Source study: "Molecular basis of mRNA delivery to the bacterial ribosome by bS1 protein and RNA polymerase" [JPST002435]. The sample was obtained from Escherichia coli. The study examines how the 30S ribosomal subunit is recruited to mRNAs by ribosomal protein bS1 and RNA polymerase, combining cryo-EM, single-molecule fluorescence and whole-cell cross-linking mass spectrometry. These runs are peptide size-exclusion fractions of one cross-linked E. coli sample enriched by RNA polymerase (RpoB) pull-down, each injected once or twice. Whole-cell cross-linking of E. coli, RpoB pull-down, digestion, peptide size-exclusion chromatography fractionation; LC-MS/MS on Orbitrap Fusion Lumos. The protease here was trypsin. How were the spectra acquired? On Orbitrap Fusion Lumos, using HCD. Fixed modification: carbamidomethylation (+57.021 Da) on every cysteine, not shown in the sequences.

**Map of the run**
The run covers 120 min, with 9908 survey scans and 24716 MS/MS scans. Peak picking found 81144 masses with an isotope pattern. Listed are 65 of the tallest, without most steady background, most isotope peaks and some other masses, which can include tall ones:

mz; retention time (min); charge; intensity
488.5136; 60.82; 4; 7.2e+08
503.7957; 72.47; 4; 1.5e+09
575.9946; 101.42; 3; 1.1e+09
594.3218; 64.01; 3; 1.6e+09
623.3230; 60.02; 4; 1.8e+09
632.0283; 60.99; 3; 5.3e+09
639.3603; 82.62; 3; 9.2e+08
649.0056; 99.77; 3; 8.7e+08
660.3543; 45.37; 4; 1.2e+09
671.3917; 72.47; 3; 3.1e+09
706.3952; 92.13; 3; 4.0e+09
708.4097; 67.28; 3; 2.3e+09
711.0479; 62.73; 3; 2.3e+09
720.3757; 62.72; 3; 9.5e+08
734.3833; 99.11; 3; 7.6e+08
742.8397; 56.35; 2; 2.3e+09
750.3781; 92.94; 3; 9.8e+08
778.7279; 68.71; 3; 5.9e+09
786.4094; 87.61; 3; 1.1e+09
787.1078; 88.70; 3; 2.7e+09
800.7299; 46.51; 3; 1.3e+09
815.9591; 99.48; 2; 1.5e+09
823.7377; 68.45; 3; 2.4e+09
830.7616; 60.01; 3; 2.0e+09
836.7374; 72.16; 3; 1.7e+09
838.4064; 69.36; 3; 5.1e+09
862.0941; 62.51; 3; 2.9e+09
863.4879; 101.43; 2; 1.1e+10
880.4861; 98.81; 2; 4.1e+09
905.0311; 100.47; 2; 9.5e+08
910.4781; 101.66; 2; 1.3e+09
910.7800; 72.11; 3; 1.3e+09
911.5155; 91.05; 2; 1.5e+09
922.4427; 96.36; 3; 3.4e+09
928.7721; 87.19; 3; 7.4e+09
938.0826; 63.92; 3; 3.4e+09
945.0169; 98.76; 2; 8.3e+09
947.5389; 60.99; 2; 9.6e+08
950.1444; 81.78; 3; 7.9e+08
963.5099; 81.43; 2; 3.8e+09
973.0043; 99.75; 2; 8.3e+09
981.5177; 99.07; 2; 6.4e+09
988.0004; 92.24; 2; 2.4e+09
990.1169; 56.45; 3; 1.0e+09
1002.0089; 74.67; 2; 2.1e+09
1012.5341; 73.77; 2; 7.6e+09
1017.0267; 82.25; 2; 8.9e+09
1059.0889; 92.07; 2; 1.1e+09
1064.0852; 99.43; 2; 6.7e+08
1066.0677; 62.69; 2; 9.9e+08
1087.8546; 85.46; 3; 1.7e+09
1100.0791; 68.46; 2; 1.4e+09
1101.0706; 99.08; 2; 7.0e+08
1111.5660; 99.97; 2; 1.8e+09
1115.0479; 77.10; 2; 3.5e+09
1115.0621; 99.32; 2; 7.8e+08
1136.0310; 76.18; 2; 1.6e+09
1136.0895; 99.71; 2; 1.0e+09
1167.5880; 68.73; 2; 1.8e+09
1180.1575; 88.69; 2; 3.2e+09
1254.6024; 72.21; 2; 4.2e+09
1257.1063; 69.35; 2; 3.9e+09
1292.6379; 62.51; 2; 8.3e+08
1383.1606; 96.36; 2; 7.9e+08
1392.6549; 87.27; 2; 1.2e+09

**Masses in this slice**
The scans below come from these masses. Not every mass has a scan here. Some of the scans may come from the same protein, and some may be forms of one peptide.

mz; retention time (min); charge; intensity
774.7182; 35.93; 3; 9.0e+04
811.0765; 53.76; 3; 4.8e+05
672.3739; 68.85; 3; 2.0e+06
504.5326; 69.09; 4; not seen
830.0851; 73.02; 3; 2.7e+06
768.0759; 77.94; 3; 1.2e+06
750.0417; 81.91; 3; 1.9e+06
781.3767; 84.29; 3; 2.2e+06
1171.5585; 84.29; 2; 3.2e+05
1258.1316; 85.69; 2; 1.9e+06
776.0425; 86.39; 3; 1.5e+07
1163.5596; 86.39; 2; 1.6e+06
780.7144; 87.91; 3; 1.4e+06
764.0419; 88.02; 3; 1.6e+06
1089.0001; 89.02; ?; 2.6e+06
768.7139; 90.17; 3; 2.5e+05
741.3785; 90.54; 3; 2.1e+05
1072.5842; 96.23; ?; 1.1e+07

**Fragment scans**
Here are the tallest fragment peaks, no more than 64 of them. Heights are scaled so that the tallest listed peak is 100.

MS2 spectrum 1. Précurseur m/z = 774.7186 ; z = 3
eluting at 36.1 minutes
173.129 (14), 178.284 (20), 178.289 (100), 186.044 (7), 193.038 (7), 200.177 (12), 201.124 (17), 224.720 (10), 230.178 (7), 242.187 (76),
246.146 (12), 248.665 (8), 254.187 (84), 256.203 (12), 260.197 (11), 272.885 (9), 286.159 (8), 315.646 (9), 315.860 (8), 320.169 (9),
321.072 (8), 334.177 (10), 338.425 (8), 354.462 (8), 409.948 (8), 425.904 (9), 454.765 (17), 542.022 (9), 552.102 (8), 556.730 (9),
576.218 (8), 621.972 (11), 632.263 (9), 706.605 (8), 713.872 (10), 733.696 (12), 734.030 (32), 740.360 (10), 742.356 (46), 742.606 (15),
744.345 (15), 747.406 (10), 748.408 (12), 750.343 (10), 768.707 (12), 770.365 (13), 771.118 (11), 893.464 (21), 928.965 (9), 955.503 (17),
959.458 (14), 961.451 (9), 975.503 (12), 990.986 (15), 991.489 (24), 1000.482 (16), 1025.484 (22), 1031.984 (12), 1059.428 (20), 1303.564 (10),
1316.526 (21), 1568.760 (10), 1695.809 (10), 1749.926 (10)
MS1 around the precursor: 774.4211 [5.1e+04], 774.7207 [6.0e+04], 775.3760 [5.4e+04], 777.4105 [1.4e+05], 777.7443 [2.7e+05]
Putative peptide: no confident match

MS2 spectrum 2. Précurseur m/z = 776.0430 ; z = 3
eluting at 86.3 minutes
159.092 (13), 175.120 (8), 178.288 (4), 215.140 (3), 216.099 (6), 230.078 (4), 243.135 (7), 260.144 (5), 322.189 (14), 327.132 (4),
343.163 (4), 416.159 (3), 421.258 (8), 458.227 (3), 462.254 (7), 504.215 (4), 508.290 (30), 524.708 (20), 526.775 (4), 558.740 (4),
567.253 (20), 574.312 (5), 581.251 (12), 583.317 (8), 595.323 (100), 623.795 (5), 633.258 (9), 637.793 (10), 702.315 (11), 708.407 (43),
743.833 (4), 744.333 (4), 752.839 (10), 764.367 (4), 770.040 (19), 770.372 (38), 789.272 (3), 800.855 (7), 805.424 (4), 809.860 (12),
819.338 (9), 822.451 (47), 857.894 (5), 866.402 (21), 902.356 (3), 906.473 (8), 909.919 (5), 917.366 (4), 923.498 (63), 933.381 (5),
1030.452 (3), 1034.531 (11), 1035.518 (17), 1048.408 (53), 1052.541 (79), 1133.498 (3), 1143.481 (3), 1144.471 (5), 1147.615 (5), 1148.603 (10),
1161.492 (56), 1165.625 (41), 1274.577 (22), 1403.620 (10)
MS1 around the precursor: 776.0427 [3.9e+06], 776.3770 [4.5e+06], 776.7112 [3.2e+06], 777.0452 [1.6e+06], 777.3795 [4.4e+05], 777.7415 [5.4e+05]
Putative peptide: MKDEEWNDIIETNLSSVFR - 0.99
Source protein: 3-oxoacyl-[acyl-carrier-protein] reductase FabG (fabG, P0AEK2)
Matched peaks:
159.092 (13) <imm W>, 175.120 (8) <y1+>, 178.288 (4) <unknown>, 215.140 (3) <internal IE-CO>, 216.099 (6) <internal TN>, 230.078 (4) <internal ND>, 243.135 (7) <internal IE>, 260.144 (5) <b2+>, 322.189 (14) <y2+>, 327.132 (4) <unknown>,
343.163 (4) <internal NDI>, 416.159 (3) <internal WND>, 421.258 (8) <y3+>, 458.227 (3) <internal IETN>, 462.254 (7) <y8++>, 504.215 (4) <b4+>, 508.290 (30) <y4+>, 524.708 (20) <b8++>, 526.775 (4) <y9++>, 558.740 (4) <unknown>,
567.253 (20) <unknown>, 574.312 (5) <y10-H2O++>, 581.251 (12) <b9++>, 583.317 (8) <y10++>, 595.323 (100) <y5+>, 623.795 (5) <unknown>, 633.258 (9) <b5+>, 637.793 (10) <b10++>, 702.315 (11) <b11++>, 708.407 (43) <y6+>,
743.833 (4) <b12-H2O++>, 744.333 (4) <b12-H2O++ isotope>, 752.839 (10) <b12++>, 764.367 (4) <unknown>, 770.040 (19) <p-H2O+++>, 770.372 (38) <p-NH3+++>, 789.272 (3) <unknown>, 800.855 (7) <b13-H2O++>, 805.424 (4) <y7-NH3+>, 809.860 (12) <b13++>,
819.338 (9) <b6+>, 822.451 (47) <y7+>, 857.894 (5) <b14-NH3++>, 866.402 (21) <b14++>, 902.356 (3) <unknown>, 906.473 (8) <y8-NH3+>, 909.919 (5) <b15++>, 917.366 (4) <unknown>, 923.498 (63) <y8+>, 933.381 (5) <b7+>,
1030.452 (3) <unknown>, 1034.531 (11) <y9-H2O+>, 1035.518 (17) <y9-NH3+>, 1048.408 (53) <b8+>, 1052.541 (79) <y9+>, 1133.498 (3) <a9+>, 1143.481 (3) <b9-H2O+>, 1144.471 (5) <b9-NH3+>, 1147.615 (5) <y10-H2O+>, 1148.603 (10) <y10-NH3+>,
1161.492 (56) <b9+>, 1165.625 (41) <y10+>, 1274.577 (22) <b10+>, 1403.620 (10) <b11+>

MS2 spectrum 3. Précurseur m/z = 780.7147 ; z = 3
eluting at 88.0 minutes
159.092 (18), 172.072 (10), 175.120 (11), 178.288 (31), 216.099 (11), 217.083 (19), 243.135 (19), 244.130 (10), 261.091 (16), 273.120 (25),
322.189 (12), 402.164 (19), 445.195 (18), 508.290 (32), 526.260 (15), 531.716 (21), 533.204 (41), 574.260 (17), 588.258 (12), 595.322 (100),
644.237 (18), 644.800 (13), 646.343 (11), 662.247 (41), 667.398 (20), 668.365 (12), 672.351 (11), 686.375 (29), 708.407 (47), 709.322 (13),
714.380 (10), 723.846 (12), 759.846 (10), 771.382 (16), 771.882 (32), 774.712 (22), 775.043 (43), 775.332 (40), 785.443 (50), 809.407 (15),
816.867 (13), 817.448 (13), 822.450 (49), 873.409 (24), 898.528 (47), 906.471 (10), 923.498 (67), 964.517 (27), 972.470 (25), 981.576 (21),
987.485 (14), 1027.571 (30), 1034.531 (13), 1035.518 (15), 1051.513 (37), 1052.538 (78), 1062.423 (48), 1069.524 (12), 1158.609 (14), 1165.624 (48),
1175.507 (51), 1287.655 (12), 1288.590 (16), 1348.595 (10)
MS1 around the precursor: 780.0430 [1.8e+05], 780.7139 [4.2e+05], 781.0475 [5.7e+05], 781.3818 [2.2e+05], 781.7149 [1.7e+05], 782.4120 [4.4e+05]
Putative peptide: unknown

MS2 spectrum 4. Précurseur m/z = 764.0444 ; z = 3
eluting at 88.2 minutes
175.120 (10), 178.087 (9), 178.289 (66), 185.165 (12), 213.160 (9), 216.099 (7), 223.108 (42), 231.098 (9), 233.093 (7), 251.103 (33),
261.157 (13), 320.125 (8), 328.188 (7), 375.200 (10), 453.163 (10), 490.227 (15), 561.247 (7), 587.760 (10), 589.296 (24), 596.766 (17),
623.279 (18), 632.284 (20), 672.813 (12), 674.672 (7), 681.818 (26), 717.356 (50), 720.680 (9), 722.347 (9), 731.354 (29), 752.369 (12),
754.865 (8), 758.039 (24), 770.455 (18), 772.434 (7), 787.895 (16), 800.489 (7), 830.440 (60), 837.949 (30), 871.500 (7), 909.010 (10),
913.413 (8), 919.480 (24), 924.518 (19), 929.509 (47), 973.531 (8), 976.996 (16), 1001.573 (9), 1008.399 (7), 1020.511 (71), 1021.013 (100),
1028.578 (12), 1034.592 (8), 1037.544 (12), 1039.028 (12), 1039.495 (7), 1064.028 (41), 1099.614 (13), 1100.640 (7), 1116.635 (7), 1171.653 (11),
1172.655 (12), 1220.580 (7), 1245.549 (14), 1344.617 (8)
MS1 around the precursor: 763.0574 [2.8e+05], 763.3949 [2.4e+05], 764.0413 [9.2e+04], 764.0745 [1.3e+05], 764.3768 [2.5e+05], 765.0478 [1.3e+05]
Putative peptide: YSSDYFDQLHAYAIELINK - 0.99
Source protein: Glutamine--tRNA ligase (glnS, P00962)
Matched peaks:
175.120 (10) <unknown>, 178.087 (9) <unknown>, 178.289 (66) <unknown>, 185.165 (12) <unknown>, 213.160 (9) <unknown>, 216.099 (7) <unknown>, 223.108 (42) <a2+>, 231.098 (9) <unknown>, 233.093 (7) <b2-H2O+>, 251.103 (33) <b2+>,
261.157 (13) <y2+>, 320.125 (8) <b3-H2O+>, 328.188 (7) <unknown>, 375.200 (10) <unknown>, 453.163 (10) <b4+>, 490.227 (15) <unknown>, 561.247 (7) <unknown>, 587.760 (10) <unknown>, 589.296 (24) <unknown>, 596.766 (17) <unknown>,
623.279 (18) <unknown>, 632.284 (20) <unknown>, 672.813 (12) <unknown>, 674.672 (7) <unknown>, 681.818 (26) <unknown>, 717.356 (50) <unknown>, 720.680 (9) <unknown>, 722.347 (9) <unknown>, 731.354 (29) <unknown>, 752.369 (12) <unknown>,
754.865 (8) <unknown>, 758.039 (24) <p-H2O+++>, 770.455 (18) <unknown>, 772.434 (7) <unknown>, 787.895 (16) <unknown>, 800.489 (7) <y7+>, 830.440 (60) <unknown>, 837.949 (30) <y14++>, 871.500 (7) <unknown>, 909.010 (10) <unknown>,
913.413 (8) <unknown>, 919.480 (24) <y15++>, 924.518 (19) <unknown>, 929.509 (47) <unknown>, 973.531 (8) <unknown>, 976.996 (16) <y16++>, 1001.573 (9) <unknown>, 1008.399 (7) <unknown>, 1020.511 (71) <y17++>, 1021.013 (100) <y17++ isotope>,
1028.578 (12) <unknown>, 1034.592 (8) <y9+>, 1037.544 (12) <unknown>, 1039.028 (12) <unknown>, 1039.495 (7) <unknown>, 1064.028 (41) <y18++>, 1099.614 (13) <unknown>, 1100.640 (7) <unknown>, 1116.635 (7) <unknown>, 1171.653 (11) <y10+>,
1172.655 (12) <y10+ isotope>, 1220.580 (7) <unknown>, 1245.549 (14) <unknown>, 1344.617 (8) <unknown>

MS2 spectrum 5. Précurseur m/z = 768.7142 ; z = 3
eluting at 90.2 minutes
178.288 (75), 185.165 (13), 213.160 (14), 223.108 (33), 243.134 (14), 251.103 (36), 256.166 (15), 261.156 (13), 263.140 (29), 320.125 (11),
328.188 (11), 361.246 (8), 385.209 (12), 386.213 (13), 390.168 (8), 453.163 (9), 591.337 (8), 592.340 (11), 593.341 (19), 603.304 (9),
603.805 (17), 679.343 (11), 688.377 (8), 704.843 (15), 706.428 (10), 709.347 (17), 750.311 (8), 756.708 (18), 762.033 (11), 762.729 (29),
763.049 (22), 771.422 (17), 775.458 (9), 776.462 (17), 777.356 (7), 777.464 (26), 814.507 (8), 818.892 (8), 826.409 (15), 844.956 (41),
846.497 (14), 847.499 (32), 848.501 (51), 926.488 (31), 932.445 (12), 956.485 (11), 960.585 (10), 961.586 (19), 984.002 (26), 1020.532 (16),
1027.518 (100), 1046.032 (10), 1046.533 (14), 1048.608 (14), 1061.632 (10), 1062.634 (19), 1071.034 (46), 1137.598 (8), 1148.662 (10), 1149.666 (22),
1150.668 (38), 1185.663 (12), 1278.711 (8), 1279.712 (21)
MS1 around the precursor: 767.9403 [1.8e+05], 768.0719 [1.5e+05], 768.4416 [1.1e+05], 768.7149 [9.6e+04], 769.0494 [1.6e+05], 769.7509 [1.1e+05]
Relative to scan 4, this peptide measures about 14.01 Da heavier. Recurring here: that scan's b2+, b4+ and y2+. Moved by the same mass, divided by the ion's charge: that scan's y7+ to 814.507, y9+ to 1048.608, y10+ to 1185.663, y14++ to 844.956, y15++ to 926.488.
Putative peptide: YSSDYFDQLHAYAIE[Methyl]LINK - 0.80 or other - 0.20
Source protein: Glutamine--tRNA ligase (glnS, P00962), if the peptide is right
Matched peaks:
178.288 (75) <unknown>, 185.165 (13) <unknown>, 213.160 (14) <unknown>, 223.108 (33) <a2+>, 243.134 (14) <unknown>, 251.103 (36) <b2+>, 256.166 (15) <unknown>, 261.156 (13) <y2+>, 263.140 (29) <unknown>, 320.125 (11) <b3-H2O+>,
328.188 (11) <internal AIE[Methyl]>, 361.246 (8) <unknown>, 385.209 (12) <unknown>, 386.213 (13) <unknown>, 390.168 (8) <unknown>, 453.163 (9) <b4+>, 591.337 (8) <unknown>, 592.340 (11) <unknown>, 593.341 (19) <y10++>, 603.304 (9) <unknown>,
603.805 (17) <unknown>, 679.343 (11) <unknown>, 688.377 (8) <unknown>, 704.843 (15) <unknown>, 706.428 (10) <unknown>, 709.347 (17) <unknown>, 750.311 (8) <unknown>, 756.708 (18) <unknown>, 762.033 (11) <unknown>, 762.729 (29) <unknown>,
763.049 (22) <unknown>, 771.422 (17) <y13++>, 775.458 (9) <unknown>, 776.462 (17) <unknown>, 777.356 (7) <unknown>, 777.464 (26) <unknown>, 814.507 (8) <y7+>, 818.892 (8) <unknown>, 826.409 (15) <unknown>, 844.956 (41) <y14++>,
846.497 (14) <unknown>, 847.499 (32) <unknown>, 848.501 (51) <unknown>, 926.488 (31) <y15++>, 932.445 (12) <unknown>, 956.485 (11) <unknown>, 960.585 (10) <unknown>, 961.586 (19) <unknown>, 984.002 (26) <y16++>, 1020.532 (16) <unknown>,
1027.518 (100) <y17++>, 1046.032 (10) <unknown>, 1046.533 (14) <unknown>, 1048.608 (14) <y9+>, 1061.632 (10) <unknown>, 1062.634 (19) <unknown>, 1071.034 (46) <y18++>, 1137.598 (8) <unknown>, 1148.662 (10) <unknown>, 1149.666 (22) <unknown>,
1150.668 (38) <unknown>, 1185.663 (12) <y10+>, 1278.711 (8) <unknown>, 1279.712 (21) <unknown>

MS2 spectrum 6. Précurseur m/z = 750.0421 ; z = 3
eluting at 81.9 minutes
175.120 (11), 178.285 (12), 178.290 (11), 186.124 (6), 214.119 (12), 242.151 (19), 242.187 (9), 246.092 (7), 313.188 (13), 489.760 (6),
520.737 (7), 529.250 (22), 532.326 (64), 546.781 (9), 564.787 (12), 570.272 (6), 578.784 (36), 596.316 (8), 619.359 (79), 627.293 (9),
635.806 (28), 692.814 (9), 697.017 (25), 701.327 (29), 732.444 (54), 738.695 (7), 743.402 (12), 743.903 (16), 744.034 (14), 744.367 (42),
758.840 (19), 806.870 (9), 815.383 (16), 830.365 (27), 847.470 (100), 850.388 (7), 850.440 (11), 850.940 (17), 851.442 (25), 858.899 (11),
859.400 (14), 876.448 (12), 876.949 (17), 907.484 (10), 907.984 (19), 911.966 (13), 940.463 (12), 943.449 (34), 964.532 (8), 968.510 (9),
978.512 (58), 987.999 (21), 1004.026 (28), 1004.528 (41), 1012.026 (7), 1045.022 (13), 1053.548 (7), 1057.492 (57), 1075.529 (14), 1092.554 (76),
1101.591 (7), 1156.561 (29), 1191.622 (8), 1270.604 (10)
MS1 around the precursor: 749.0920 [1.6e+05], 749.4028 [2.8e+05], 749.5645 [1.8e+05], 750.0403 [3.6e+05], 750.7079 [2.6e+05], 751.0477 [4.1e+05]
Putative peptide: GCSFHGLALNVNMDLSPFLR - 0.99
Source protein: Octanoyltransferase (lipB, P60721)
Matched peaks:
175.120 (11) <y1+>, 178.285 (12) <unknown>, 178.290 (11) <unknown>, 186.124 (6) <internal NV-CO>, 214.119 (12) <internal NV>, 242.151 (19) <internal GLA>, 242.187 (9) <unknown>, 246.092 (7) <internal NM>, 313.188 (13) <unknown>, 489.760 (6) <y8++>,
520.737 (7) <b10-NH3++>, 529.250 (22) <b10++>, 532.326 (64) <y4+>, 546.781 (9) <y9++>, 564.787 (12) <unknown>, 570.272 (6) <b11-NH3++>, 578.784 (36) <b11++>, 596.316 (8) <y10++>, 619.359 (79) <y5+>, 627.293 (9) <b12-NH3++>,
635.806 (28) <b12++>, 692.814 (9) <b13-NH3++>, 697.017 (25) <unknown>, 701.327 (29) <b13++>, 732.444 (54) <y6+>, 738.695 (7) <unknown>, 743.402 (12) <unknown>, 743.903 (16) <unknown>, 744.034 (14) <p-H2O+++>, 744.367 (42) <p-NH3+++>,
758.840 (19) <b14++>, 806.870 (9) <b15-NH3++>, 815.383 (16) <b15++>, 830.365 (27) <b8+>, 847.470 (100) <y7+>, 850.388 (7) <b16-NH3++>, 850.440 (11) <unknown>, 850.940 (17) <unknown>, 851.442 (25) <unknown>, 858.899 (11) <b16++>,
859.400 (14) <b16++ isotope>, 876.448 (12) <unknown>, 876.949 (17) <unknown>, 907.484 (10) <unknown>, 907.984 (19) <unknown>, 911.966 (13) <unknown>, 940.463 (12) <unknown>, 943.449 (34) <b9+>, 964.532 (8) <unknown>, 968.510 (9) <unknown>,
978.512 (58) <y8+>, 987.999 (21) <unknown>, 1004.026 (28) <unknown>, 1004.528 (41) <unknown>, 1012.026 (7) <unknown>, 1045.022 (13) <unknown>, 1053.548 (7) <unknown>, 1057.492 (57) <b10+>, 1075.529 (14) <y9-NH3+>, 1092.554 (76) <y9+>,
1101.591 (7) <unknown>, 1156.561 (29) <b11+>, 1191.622 (8) <y10+>, 1270.604 (10) <b12+>

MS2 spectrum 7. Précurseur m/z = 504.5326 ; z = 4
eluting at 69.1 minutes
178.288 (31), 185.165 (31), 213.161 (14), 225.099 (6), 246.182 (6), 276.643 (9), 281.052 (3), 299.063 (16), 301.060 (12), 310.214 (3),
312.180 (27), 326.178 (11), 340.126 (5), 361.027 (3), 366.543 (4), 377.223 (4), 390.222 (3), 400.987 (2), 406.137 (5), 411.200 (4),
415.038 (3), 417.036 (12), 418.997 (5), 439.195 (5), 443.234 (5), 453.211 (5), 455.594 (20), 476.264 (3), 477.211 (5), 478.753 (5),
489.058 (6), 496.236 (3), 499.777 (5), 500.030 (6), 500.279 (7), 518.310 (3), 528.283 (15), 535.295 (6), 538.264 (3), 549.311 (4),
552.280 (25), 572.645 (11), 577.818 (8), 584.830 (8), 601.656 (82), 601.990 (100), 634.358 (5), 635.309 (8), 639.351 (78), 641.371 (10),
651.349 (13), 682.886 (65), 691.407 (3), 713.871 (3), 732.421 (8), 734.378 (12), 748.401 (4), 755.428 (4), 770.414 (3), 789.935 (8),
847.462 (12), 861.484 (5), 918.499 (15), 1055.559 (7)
Putative peptide: VLSHDVPLVHAIVEEMVK - 0.99
Source protein: Fructoselysine 6-phosphate deglycase (frlB, P0AC00)
Matched peaks:
178.288 (31) <unknown>, 185.165 (31) <a2+>, 213.161 (14) <b2+>, 225.099 (6) <internal SH>, 246.182 (6) <y2+>, 276.643 (9) <b5++>, 281.052 (3) <unknown>, 299.063 (16) <unknown>, 301.060 (12) <unknown>, 310.214 (3) <internal VPL>,
312.180 (27) <unknown>, 326.178 (11) <b6++>, 340.126 (5) <internal SHD>, 361.027 (3) <unknown>, 366.543 (4) <b10+++>, 377.223 (4) <y3+>, 390.222 (3) <b11+++>, 400.987 (2) <unknown>, 406.137 (5) <unknown>, 411.200 (4) <unknown>,
415.038 (3) <unknown>, 417.036 (12) <unknown>, 418.997 (5) <unknown>, 439.195 (5) <internal SHDV>, 443.234 (5) <unknown>, 453.211 (5) <internal LSHD>, 455.594 (20) <y12+++>, 476.264 (3) <unknown>, 477.211 (5) <unknown>, 478.753 (5) <unknown>,
489.058 (6) <unknown>, 496.236 (3) <unknown>, 499.777 (5) <unknown>, 500.030 (6) <p-H2O++++>, 500.279 (7) <p-NH3++++>, 518.310 (3) <internal PLVHA>, 528.283 (15) <y9++>, 535.295 (6) <unknown>, 538.264 (3) <unknown>, 549.311 (4) <b10++>,
552.280 (25) <b5+>, 572.645 (11) <y15+++>, 577.818 (8) <y10++>, 584.830 (8) <b11++>, 601.656 (82) <y16+++>, 601.990 (100) <y16+++ isotope>, 634.358 (5) <y11++>, 635.309 (8) <y5+>, 639.351 (78) <y17+++>, 641.371 (10) <b12++>,
651.349 (13) <b6+>, 682.886 (65) <y12++>, 691.407 (3) <unknown>, 713.871 (3) <unknown>, 732.421 (8) <y13++>, 734.378 (12) <y6+>, 748.401 (4) <b7+>, 755.428 (4) <b14++>, 770.414 (3) <unknown>, 789.935 (8) <y14++>,
847.462 (12) <y7+>, 861.484 (5) <b8+>, 918.499 (15) <y8+>, 1055.559 (7) <y9+>

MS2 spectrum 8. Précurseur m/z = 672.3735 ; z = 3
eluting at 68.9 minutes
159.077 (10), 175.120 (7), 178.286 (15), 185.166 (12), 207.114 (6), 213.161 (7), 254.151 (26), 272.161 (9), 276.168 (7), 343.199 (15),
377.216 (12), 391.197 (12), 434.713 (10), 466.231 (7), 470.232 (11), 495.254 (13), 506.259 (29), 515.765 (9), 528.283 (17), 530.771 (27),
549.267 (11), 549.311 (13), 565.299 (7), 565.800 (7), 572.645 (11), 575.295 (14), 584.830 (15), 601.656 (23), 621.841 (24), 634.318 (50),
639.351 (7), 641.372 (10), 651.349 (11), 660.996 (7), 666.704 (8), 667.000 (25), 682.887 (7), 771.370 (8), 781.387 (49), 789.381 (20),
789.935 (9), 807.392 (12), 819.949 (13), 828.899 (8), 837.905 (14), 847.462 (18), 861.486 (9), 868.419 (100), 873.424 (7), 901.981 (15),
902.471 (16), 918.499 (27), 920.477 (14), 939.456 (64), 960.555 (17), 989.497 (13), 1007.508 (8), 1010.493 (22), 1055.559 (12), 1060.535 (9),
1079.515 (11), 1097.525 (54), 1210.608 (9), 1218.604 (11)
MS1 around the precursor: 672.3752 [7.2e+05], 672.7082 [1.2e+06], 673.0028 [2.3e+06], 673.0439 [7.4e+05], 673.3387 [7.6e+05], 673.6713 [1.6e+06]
Same neutral mass as scan 7, in a different charge state and at about the same time. The peaks in common include that scan's y8+, y9+, y9++, y12++, y14++, y15+++, y16+++ and y17+++.
Putative peptide: VLSHDVPLVHAIVEEMVK - 0.99
Source protein: Fructoselysine 6-phosphate deglycase (frlB, P0AC00)
Matched peaks:
159.077 (10) <unknown>, 175.120 (7) <unknown>, 178.286 (15) <unknown>, 185.166 (12) <a2+>, 207.114 (6) <unknown>, 213.161 (7) <b2+>, 254.151 (26) <unknown>, 272.161 (9) <unknown>, 276.168 (7) <unknown>, 343.199 (15) <unknown>,
377.216 (12) <unknown>, 391.197 (12) <unknown>, 434.713 (10) <unknown>, 466.231 (7) <unknown>, 470.232 (11) <unknown>, 495.254 (13) <unknown>, 506.259 (29) <unknown>, 515.765 (9) <unknown>, 528.283 (17) <y9++>, 530.771 (27) <unknown>,
549.267 (11) <unknown>, 549.311 (13) <b10++>, 565.299 (7) <unknown>, 565.800 (7) <unknown>, 572.645 (11) <y15+++>, 575.295 (14) <unknown>, 584.830 (15) <b11++>, 601.656 (23) <y16+++>, 621.841 (24) <unknown>, 634.318 (50) <unknown>,
639.351 (7) <y17+++>, 641.372 (10) <b12++>, 651.349 (11) <b6+>, 660.996 (7) <unknown>, 666.704 (8) <p-NH3+++>, 667.000 (25) <unknown>, 682.887 (7) <y12++>, 771.370 (8) <unknown>, 781.387 (49) <unknown>, 789.381 (20) <unknown>,
789.935 (9) <y14++>, 807.392 (12) <unknown>, 819.949 (13) <b15++>, 828.899 (8) <unknown>, 837.905 (14) <unknown>, 847.462 (18) <y7+>, 861.486 (9) <b8+>, 868.419 (100) <unknown>, 873.424 (7) <unknown>, 901.981 (15) <y16++>,
902.471 (16) <unknown>, 918.499 (27) <y8+>, 920.477 (14) <unknown>, 939.456 (64) <unknown>, 960.555 (17) <b9+>, 989.497 (13) <unknown>, 1007.508 (8) <unknown>, 1010.493 (22) <unknown>, 1055.559 (12) <y9+>, 1060.535 (9) <unknown>,
1079.515 (11) <unknown>, 1097.525 (54) <unknown>, 1210.608 (9) <unknown>, 1218.604 (11) <unknown>
Looks chimeric with: ASLATESFISAASFQETTR, charge 3, m/z 673.00; its peaks: b2+ 159.077, y1+ 175.120, b3+ 272.161, y2+ 276.168, b4+ 343.199, y3+ 377.216, y4+ 506.259, y5+ 634.318, y6+ 781.387, b8+ 807.392, y7+ 868.419, b9+ 920.477, y8+ 939.456, b10+ 1007.508, y9+ 1010.493, y10+ 1097.525, y11+ 1210.608

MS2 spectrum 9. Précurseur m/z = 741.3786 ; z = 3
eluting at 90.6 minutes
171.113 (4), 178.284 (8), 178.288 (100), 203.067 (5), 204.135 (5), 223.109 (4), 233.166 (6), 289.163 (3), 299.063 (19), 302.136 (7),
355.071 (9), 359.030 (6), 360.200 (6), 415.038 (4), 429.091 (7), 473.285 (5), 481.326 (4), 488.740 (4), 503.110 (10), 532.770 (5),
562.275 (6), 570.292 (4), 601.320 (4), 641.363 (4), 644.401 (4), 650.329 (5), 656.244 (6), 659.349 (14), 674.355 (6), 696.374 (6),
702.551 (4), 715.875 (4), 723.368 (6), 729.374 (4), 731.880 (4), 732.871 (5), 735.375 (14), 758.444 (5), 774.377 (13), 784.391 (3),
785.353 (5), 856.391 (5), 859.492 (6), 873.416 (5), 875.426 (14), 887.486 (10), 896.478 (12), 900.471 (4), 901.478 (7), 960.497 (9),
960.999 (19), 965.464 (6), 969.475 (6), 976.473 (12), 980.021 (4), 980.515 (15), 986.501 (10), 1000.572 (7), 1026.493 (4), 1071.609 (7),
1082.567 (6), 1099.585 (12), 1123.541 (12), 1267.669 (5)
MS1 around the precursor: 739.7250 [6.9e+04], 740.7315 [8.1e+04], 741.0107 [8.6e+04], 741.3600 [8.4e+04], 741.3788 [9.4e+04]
Putative peptide: LDVNTCGLLLFTTDGELANR - 0.99
Source protein: Ribosomal large subunit pseudouridine synthase B (rluB, Q8X4Q8)
Matched peaks:
171.113 (4) <unknown>, 178.284 (8) <unknown>, 178.288 (100) <unknown>, 203.067 (5) <unknown>, 204.135 (5) <unknown>, 223.109 (4) <unknown>, 233.166 (6) <unknown>, 289.163 (3) <y2+>, 299.063 (19) <unknown>, 302.136 (7) <unknown>,
355.071 (9) <unknown>, 359.030 (6) <unknown>, 360.200 (6) <y3+>, 415.038 (4) <unknown>, 429.091 (7) <unknown>, 473.285 (5) <y4+>, 481.326 (4) <unknown>, 488.740 (4) <y9++>, 503.110 (10) <unknown>, 532.770 (5) <unknown>,
562.275 (6) <y10++>, 570.292 (4) <unknown>, 601.320 (4) <unknown>, 641.363 (4) <unknown>, 644.401 (4) <unknown>, 650.329 (5) <unknown>, 656.244 (6) <unknown>, 659.349 (14) <y6+>, 674.355 (6) <unknown>, 696.374 (6) <unknown>,
702.551 (4) <unknown>, 715.875 (4) <unknown>, 723.368 (6) <unknown>, 729.374 (4) <unknown>, 731.880 (4) <unknown>, 732.871 (5) <unknown>, 735.375 (14) <p-H2O+++>, 758.444 (5) <unknown>, 774.377 (13) <y7+>, 784.391 (3) <unknown>,
785.353 (5) <unknown>, 856.391 (5) <b8-NH3+>, 859.492 (6) <unknown>, 873.416 (5) <b8+>, 875.426 (14) <y8+>, 887.486 (10) <unknown>, 896.478 (12) <unknown>, 900.471 (4) <unknown>, 901.478 (7) <unknown>, 960.497 (9) <unknown>,
960.999 (19) <unknown>, 965.464 (6) <unknown>, 969.475 (6) <b9-NH3+>, 976.473 (12) <y9+>, 980.021 (4) <unknown>, 980.515 (15) <unknown>, 986.501 (10) <b9+>, 1000.572 (7) <unknown>, 1026.493 (4) <unknown>, 1071.609 (7) <unknown>,
1082.567 (6) <b10-NH3+>, 1099.585 (12) <b10+>, 1123.541 (12) <y10+>, 1267.669 (5) <unknown>

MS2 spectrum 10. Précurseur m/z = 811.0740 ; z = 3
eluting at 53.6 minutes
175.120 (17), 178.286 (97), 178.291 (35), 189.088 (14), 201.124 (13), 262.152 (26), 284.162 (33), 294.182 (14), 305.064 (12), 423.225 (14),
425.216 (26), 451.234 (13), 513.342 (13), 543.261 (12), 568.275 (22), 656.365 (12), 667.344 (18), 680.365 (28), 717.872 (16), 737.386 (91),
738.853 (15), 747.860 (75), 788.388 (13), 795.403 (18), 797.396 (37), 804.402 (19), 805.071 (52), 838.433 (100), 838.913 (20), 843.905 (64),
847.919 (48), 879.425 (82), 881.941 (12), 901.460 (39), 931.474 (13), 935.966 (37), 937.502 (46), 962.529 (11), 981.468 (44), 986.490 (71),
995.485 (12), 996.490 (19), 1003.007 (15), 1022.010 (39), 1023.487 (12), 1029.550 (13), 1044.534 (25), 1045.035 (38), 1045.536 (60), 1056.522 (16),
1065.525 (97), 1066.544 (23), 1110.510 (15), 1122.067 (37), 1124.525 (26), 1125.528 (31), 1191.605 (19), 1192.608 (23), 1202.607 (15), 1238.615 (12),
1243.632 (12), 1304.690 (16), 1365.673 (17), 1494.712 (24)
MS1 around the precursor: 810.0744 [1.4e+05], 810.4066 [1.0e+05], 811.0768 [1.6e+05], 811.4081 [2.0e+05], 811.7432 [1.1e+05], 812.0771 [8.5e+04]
Putative peptide: STLSATLAGREDYEVTGGTVEFK - 0.99
Source protein: Probable ATP-dependent transporter SufC (sufC, P77499)
Matched peaks:
175.120 (17) <unknown>, 178.286 (97) <unknown>, 178.291 (35) <unknown>, 189.088 (14) <b2+>, 201.124 (13) <internal LS>, 262.152 (26) <unknown>, 284.162 (33) <b3-H2O+>, 294.182 (14) <y2+>, 305.064 (12) <unknown>, 423.225 (14) <y3+>,
425.216 (26) <unknown>, 451.234 (13) <unknown>, 513.342 (13) <unknown>, 543.261 (12) <unknown>, 568.275 (22) <unknown>, 656.365 (12) <b7-H2O+>, 667.344 (18) <unknown>, 680.365 (28) <y6+>, 717.872 (16) <unknown>, 737.386 (91) <y7+>,
738.853 (15) <b14-H2O++>, 747.860 (75) <b14++>, 788.388 (13) <b15-H2O++>, 795.403 (18) <unknown>, 797.396 (37) <b15++>, 804.402 (19) <unknown>, 805.071 (52) <p-H2O+++>, 838.433 (100) <y8+>, 838.913 (20) <b16-H2O++>, 843.905 (64) <y15++>,
847.919 (48) <b16++>, 879.425 (82) <y16++>, 881.941 (12) <unknown>, 901.460 (39) <unknown>, 931.474 (13) <unknown>, 935.966 (37) <y17++>, 937.502 (46) <y9+>, 962.529 (11) <unknown>, 981.468 (44) <unknown>, 986.490 (71) <y18++>,
995.485 (12) <unknown>, 996.490 (19) <b20-NH3++>, 1003.007 (15) <unknown>, 1022.010 (39) <y19++>, 1023.487 (12) <unknown>, 1029.550 (13) <unknown>, 1044.534 (25) <unknown>, 1045.035 (38) <unknown>, 1045.536 (60) <unknown>, 1056.522 (16) <y20-H2O++>,
1065.525 (97) <y20++>, 1066.544 (23) <y10+>, 1110.510 (15) <unknown>, 1122.067 (37) <y21++>, 1124.525 (26) <unknown>, 1125.528 (31) <unknown>, 1191.605 (19) <unknown>, 1192.608 (23) <unknown>, 1202.607 (15) <b12+>, 1238.615 (12) <unknown>,
1243.632 (12) <unknown>, 1304.690 (16) <unknown>, 1365.673 (17) <b13+>, 1494.712 (24) <b14+>

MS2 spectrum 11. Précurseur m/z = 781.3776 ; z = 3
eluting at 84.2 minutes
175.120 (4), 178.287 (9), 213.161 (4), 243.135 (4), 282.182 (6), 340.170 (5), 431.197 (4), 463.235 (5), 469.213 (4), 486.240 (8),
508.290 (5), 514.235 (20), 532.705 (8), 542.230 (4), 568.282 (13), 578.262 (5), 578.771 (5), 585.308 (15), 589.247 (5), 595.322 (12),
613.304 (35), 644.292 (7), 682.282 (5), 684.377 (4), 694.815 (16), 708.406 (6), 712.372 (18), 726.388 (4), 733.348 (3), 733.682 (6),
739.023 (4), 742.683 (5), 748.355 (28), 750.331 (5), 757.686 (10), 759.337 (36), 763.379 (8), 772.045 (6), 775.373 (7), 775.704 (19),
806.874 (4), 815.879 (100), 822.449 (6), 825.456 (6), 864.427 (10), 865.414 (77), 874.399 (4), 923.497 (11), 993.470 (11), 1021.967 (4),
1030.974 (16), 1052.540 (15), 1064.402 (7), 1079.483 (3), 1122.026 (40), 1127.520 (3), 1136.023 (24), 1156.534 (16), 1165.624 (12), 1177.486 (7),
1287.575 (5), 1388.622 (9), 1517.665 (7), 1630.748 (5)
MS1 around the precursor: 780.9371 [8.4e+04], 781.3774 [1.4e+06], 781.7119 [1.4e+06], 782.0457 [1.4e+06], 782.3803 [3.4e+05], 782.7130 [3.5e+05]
Compared with scan 2, the neutral mass is about 16.00 Da heavier. Shared peaks include scan 2's y1+, y4+, y5+, y6+, y7+, y8+, y9+ and y10+. Shifted by that mass, divided by the ion's charge: scan 2's b8+ to 1064.402, b8++ to 532.705, b9+ to 1177.486, b9++ to 589.247, b14++ to 874.399.
Putative peptide: M[Oxidation]KDEEWNDIIETNLSSVFR - 0.99
Source protein: 3-oxoacyl-[acyl-carrier-protein] reductase FabG (fabG, P0AEK2)
Matched peaks:
175.120 (4) <y1+>, 178.287 (9) <unknown>, 213.161 (4) <unknown>, 243.135 (4) <unknown>, 282.182 (6) <unknown>, 340.170 (5) <unknown>, 431.197 (4) <unknown>, 463.235 (5) <unknown>, 469.213 (4) <unknown>, 486.240 (8) <unknown>,
508.290 (5) <y4+>, 514.235 (20) <unknown>, 532.705 (8) <b8++>, 542.230 (4) <unknown>, 568.282 (13) <unknown>, 578.262 (5) <unknown>, 578.771 (5) <unknown>, 585.308 (15) <unknown>, 589.247 (5) <b9++>, 595.322 (12) <y5+>,
613.304 (35) <unknown>, 644.292 (7) <unknown>, 682.282 (5) <unknown>, 684.377 (4) <unknown>, 694.815 (16) <unknown>, 708.406 (6) <y6+>, 712.372 (18) <unknown>, 726.388 (4) <unknown>, 733.348 (3) <unknown>, 733.682 (6) <unknown>,
739.023 (4) <unknown>, 742.683 (5) <unknown>, 748.355 (28) <unknown>, 750.331 (5) <unknown>, 757.686 (10) <unknown>, 759.337 (36) <unknown>, 763.379 (8) <unknown>, 772.045 (6) <unknown>, 775.373 (7) <p-H2O+++>, 775.704 (19) <p-NH3+++>,
806.874 (4) <unknown>, 815.879 (100) <unknown>, 822.449 (6) <y7+>, 825.456 (6) <unknown>, 864.427 (10) <unknown>, 865.414 (77) <unknown>, 874.399 (4) <b14++>, 923.497 (11) <y8+>, 993.470 (11) <unknown>, 1021.967 (4) <unknown>,
1030.974 (16) <unknown>, 1052.540 (15) <y9+>, 1064.402 (7) <b8+>, 1079.483 (3) <unknown>, 1122.026 (40) <unknown>, 1127.520 (3) <unknown>, 1136.023 (24) <unknown>, 1156.534 (16) <unknown>, 1165.624 (12) <y10+>, 1177.486 (7) <b9+>,
1287.575 (5) <unknown>, 1388.622 (9) <unknown>, 1517.665 (7) <unknown>, 1630.748 (5) <unknown>

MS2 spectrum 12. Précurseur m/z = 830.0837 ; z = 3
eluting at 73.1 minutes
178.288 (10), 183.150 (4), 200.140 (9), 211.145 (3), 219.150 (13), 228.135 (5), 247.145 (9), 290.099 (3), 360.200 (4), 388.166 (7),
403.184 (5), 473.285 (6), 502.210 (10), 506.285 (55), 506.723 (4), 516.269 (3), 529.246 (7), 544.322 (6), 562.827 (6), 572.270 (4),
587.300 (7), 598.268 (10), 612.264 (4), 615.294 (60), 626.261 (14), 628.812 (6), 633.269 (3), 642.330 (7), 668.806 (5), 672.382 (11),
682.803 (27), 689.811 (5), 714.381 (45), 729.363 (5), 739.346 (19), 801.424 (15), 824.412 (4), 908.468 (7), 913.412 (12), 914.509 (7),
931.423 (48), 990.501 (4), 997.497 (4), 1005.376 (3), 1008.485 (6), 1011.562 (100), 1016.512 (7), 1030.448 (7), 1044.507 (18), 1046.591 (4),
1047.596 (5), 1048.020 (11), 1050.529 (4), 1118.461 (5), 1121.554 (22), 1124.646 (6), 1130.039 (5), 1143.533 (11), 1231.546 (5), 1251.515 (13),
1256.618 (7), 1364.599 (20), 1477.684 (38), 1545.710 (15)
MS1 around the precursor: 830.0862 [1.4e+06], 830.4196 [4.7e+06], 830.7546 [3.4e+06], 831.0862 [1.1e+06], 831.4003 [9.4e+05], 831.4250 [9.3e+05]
Putative peptide: VFFTCDSHEQLLPLEQAINAR - 0.99
Source protein: Pyridoxal phosphate phosphatase YigL (yigL, Q8X8L6)
Matched peaks:
178.288 (10) <unknown>, 183.150 (4) <internal LP-CO>, 200.140 (9) <internal IN-CO>, 211.145 (3) <internal LP>, 219.150 (13) <a2+>, 228.135 (5) <internal IN>, 247.145 (9) <b2+>, 290.099 (3) <unknown>, 360.200 (4) <y3+>, 388.166 (7) <unknown>,
403.184 (5) <unknown>, 473.285 (6) <y4+>, 502.210 (10) <unknown>, 506.285 (55) <y9++>, 506.723 (4) <unknown>, 516.269 (3) <unknown>, 529.246 (7) <unknown>, 544.322 (6) <y5+>, 562.827 (6) <y10++>, 572.270 (4) <unknown>,
587.300 (7) <unknown>, 598.268 (10) <unknown>, 612.264 (4) <unknown>, 615.294 (60) <unknown>, 626.261 (14) <b10++>, 628.812 (6) <unknown>, 633.269 (3) <unknown>, 642.330 (7) <unknown>, 668.806 (5) <unknown>, 672.382 (11) <y6+>,
682.803 (27) <b11++>, 689.811 (5) <unknown>, 714.381 (45) <unknown>, 729.363 (5) <unknown>, 739.346 (19) <b12++>, 801.424 (15) <y7+>, 824.412 (4) <p-NH3+++>, 908.468 (7) <y16-H2O++>, 913.412 (12) <unknown>, 914.509 (7) <y8+>,
931.423 (48) <unknown>, 990.501 (4) <unknown>, 997.497 (4) <y17++>, 1005.376 (3) <unknown>, 1008.485 (6) <b17++>, 1011.562 (100) <y9+>, 1016.512 (7) <unknown>, 1030.448 (7) <unknown>, 1044.507 (18) <unknown>, 1046.591 (4) <unknown>,
1047.596 (5) <unknown>, 1048.020 (11) <y18++>, 1050.529 (4) <unknown>, 1118.461 (5) <unknown>, 1121.554 (22) <y19++>, 1124.646 (6) <y10+>, 1130.039 (5) <unknown>, 1143.533 (11) <unknown>, 1231.546 (5) <unknown>, 1251.515 (13) <b10+>,
1256.618 (7) <unknown>, 1364.599 (20) <b11+>, 1477.684 (38) <b12+>, 1545.710 (15) <unknown>

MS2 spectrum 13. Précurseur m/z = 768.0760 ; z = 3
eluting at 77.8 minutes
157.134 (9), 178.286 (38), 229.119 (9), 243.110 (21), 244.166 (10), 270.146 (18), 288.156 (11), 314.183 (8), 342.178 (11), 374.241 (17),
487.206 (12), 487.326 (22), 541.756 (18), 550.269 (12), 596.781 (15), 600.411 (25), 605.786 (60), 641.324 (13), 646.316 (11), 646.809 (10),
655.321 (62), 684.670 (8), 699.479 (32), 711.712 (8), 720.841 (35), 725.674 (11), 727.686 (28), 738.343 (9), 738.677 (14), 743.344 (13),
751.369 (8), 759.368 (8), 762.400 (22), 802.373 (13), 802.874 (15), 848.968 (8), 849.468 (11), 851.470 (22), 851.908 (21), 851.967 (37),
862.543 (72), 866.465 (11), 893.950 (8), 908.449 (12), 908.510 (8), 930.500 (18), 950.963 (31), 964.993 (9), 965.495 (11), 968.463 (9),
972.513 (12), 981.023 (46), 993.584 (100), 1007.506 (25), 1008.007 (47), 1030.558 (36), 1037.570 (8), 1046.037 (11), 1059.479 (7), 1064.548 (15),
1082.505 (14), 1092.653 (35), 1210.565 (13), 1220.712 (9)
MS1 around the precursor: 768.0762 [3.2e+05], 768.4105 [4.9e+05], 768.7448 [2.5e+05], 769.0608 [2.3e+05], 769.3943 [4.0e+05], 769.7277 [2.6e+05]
Putative peptide: GGQVTYHGPGQQVMYVLLNLK - 0.99
Source protein: Octanoyltransferase (lipB, P60721)
Matched peaks:
157.134 (9) <unknown>, 178.286 (38) <unknown>, 229.119 (9) <unknown>, 243.110 (21) <b3+>, 244.166 (10) <y4++>, 270.146 (18) <unknown>, 288.156 (11) <unknown>, 314.183 (8) <a4+>, 342.178 (11) <b4+>, 374.241 (17) <y3+>,
487.206 (12) <unknown>, 487.326 (22) <y4+>, 541.756 (18) <b11++>, 550.269 (12) <unknown>, 596.781 (15) <b12-H2O++>, 600.411 (25) <y5+>, 605.786 (60) <b12++>, 641.324 (13) <unknown>, 646.316 (11) <b13-H2O++>, 646.809 (10) <b13-NH3++>,
655.321 (62) <b13++>, 684.670 (8) <unknown>, 699.479 (32) <y6+>, 711.712 (8) <unknown>, 720.841 (35) <b14++>, 725.674 (11) <unknown>, 727.686 (28) <unknown>, 738.343 (9) <unknown>, 738.677 (14) <unknown>, 743.344 (13) <b7+>,
751.369 (8) <unknown>, 759.368 (8) <unknown>, 762.400 (22) <p-NH3+++>, 802.373 (13) <b15++>, 802.874 (15) <b15++ isotope>, 848.968 (8) <y15++>, 849.468 (11) <y15++ isotope>, 851.470 (22) <unknown>, 851.908 (21) <b16++>, 851.967 (37) <unknown>,
862.543 (72) <y7+>, 866.465 (11) <unknown>, 893.950 (8) <unknown>, 908.449 (12) <b17++>, 908.510 (8) <unknown>, 930.500 (18) <y16++>, 950.963 (31) <unknown>, 964.993 (9) <b18++>, 965.495 (11) <b18++ isotope>, 968.463 (9) <unknown>,
972.513 (12) <y17-NH3++>, 981.023 (46) <y17++>, 993.584 (100) <y8+>, 1007.506 (25) <unknown>, 1008.007 (47) <unknown>, 1030.558 (36) <y18++>, 1037.570 (8) <unknown>, 1046.037 (11) <unknown>, 1059.479 (7) <unknown>, 1064.548 (15) <unknown>,
1082.505 (14) <b11+>, 1092.653 (35) <y9+>, 1210.565 (13) <b12+>, 1220.712 (9) <y10+>

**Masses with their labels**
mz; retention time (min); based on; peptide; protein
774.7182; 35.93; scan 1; no label; -
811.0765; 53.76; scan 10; STLSATLAGREDYEVTGGTVEFK; sufC
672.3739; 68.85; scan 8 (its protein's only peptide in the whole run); VLSHDVPLVHAIVEEMVK; frlB (rests on one peptide)
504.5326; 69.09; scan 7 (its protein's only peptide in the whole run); VLSHDVPLVHAIVEEMVK; frlB (rests on one peptide)
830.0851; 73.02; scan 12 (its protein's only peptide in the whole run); VFFTCDSHEQLLPLEQAINAR; yigL (rests on one peptide)
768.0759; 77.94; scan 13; GGQVTYHGPGQQVMYVLLNLK; lipB
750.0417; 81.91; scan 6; GCSFHGLALNVNMDLSPFLR; lipB
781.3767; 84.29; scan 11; M[Oxidation]KDEEWNDIIETNLSSVFR; fabG
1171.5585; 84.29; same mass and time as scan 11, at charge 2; M[Oxidation]KDEEWNDIIETNLSSVFR; fabG
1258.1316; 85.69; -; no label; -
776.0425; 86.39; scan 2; MKDEEWNDIIETNLSSVFR; fabG
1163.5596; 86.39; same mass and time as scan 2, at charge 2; MKDEEWNDIIETNLSSVFR; fabG
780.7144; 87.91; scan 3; no label; -
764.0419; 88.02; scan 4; YSSDYFDQLHAYAIELINK; glnS
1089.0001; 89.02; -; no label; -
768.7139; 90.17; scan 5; YSSDYFDQLHAYAIE[Methyl]LINK (uncertain); glnS, if the peptide is right
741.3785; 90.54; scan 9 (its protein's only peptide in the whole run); LDVNTCGLLLFTTDGELANR; rluB (rests on one peptide)
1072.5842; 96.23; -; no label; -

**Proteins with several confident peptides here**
- Scans 6 and 13: 2 peptides of Octanoyltransferase (lipB, P60721). These scans cover residues 72-92 and 146-165 of its 213 residues.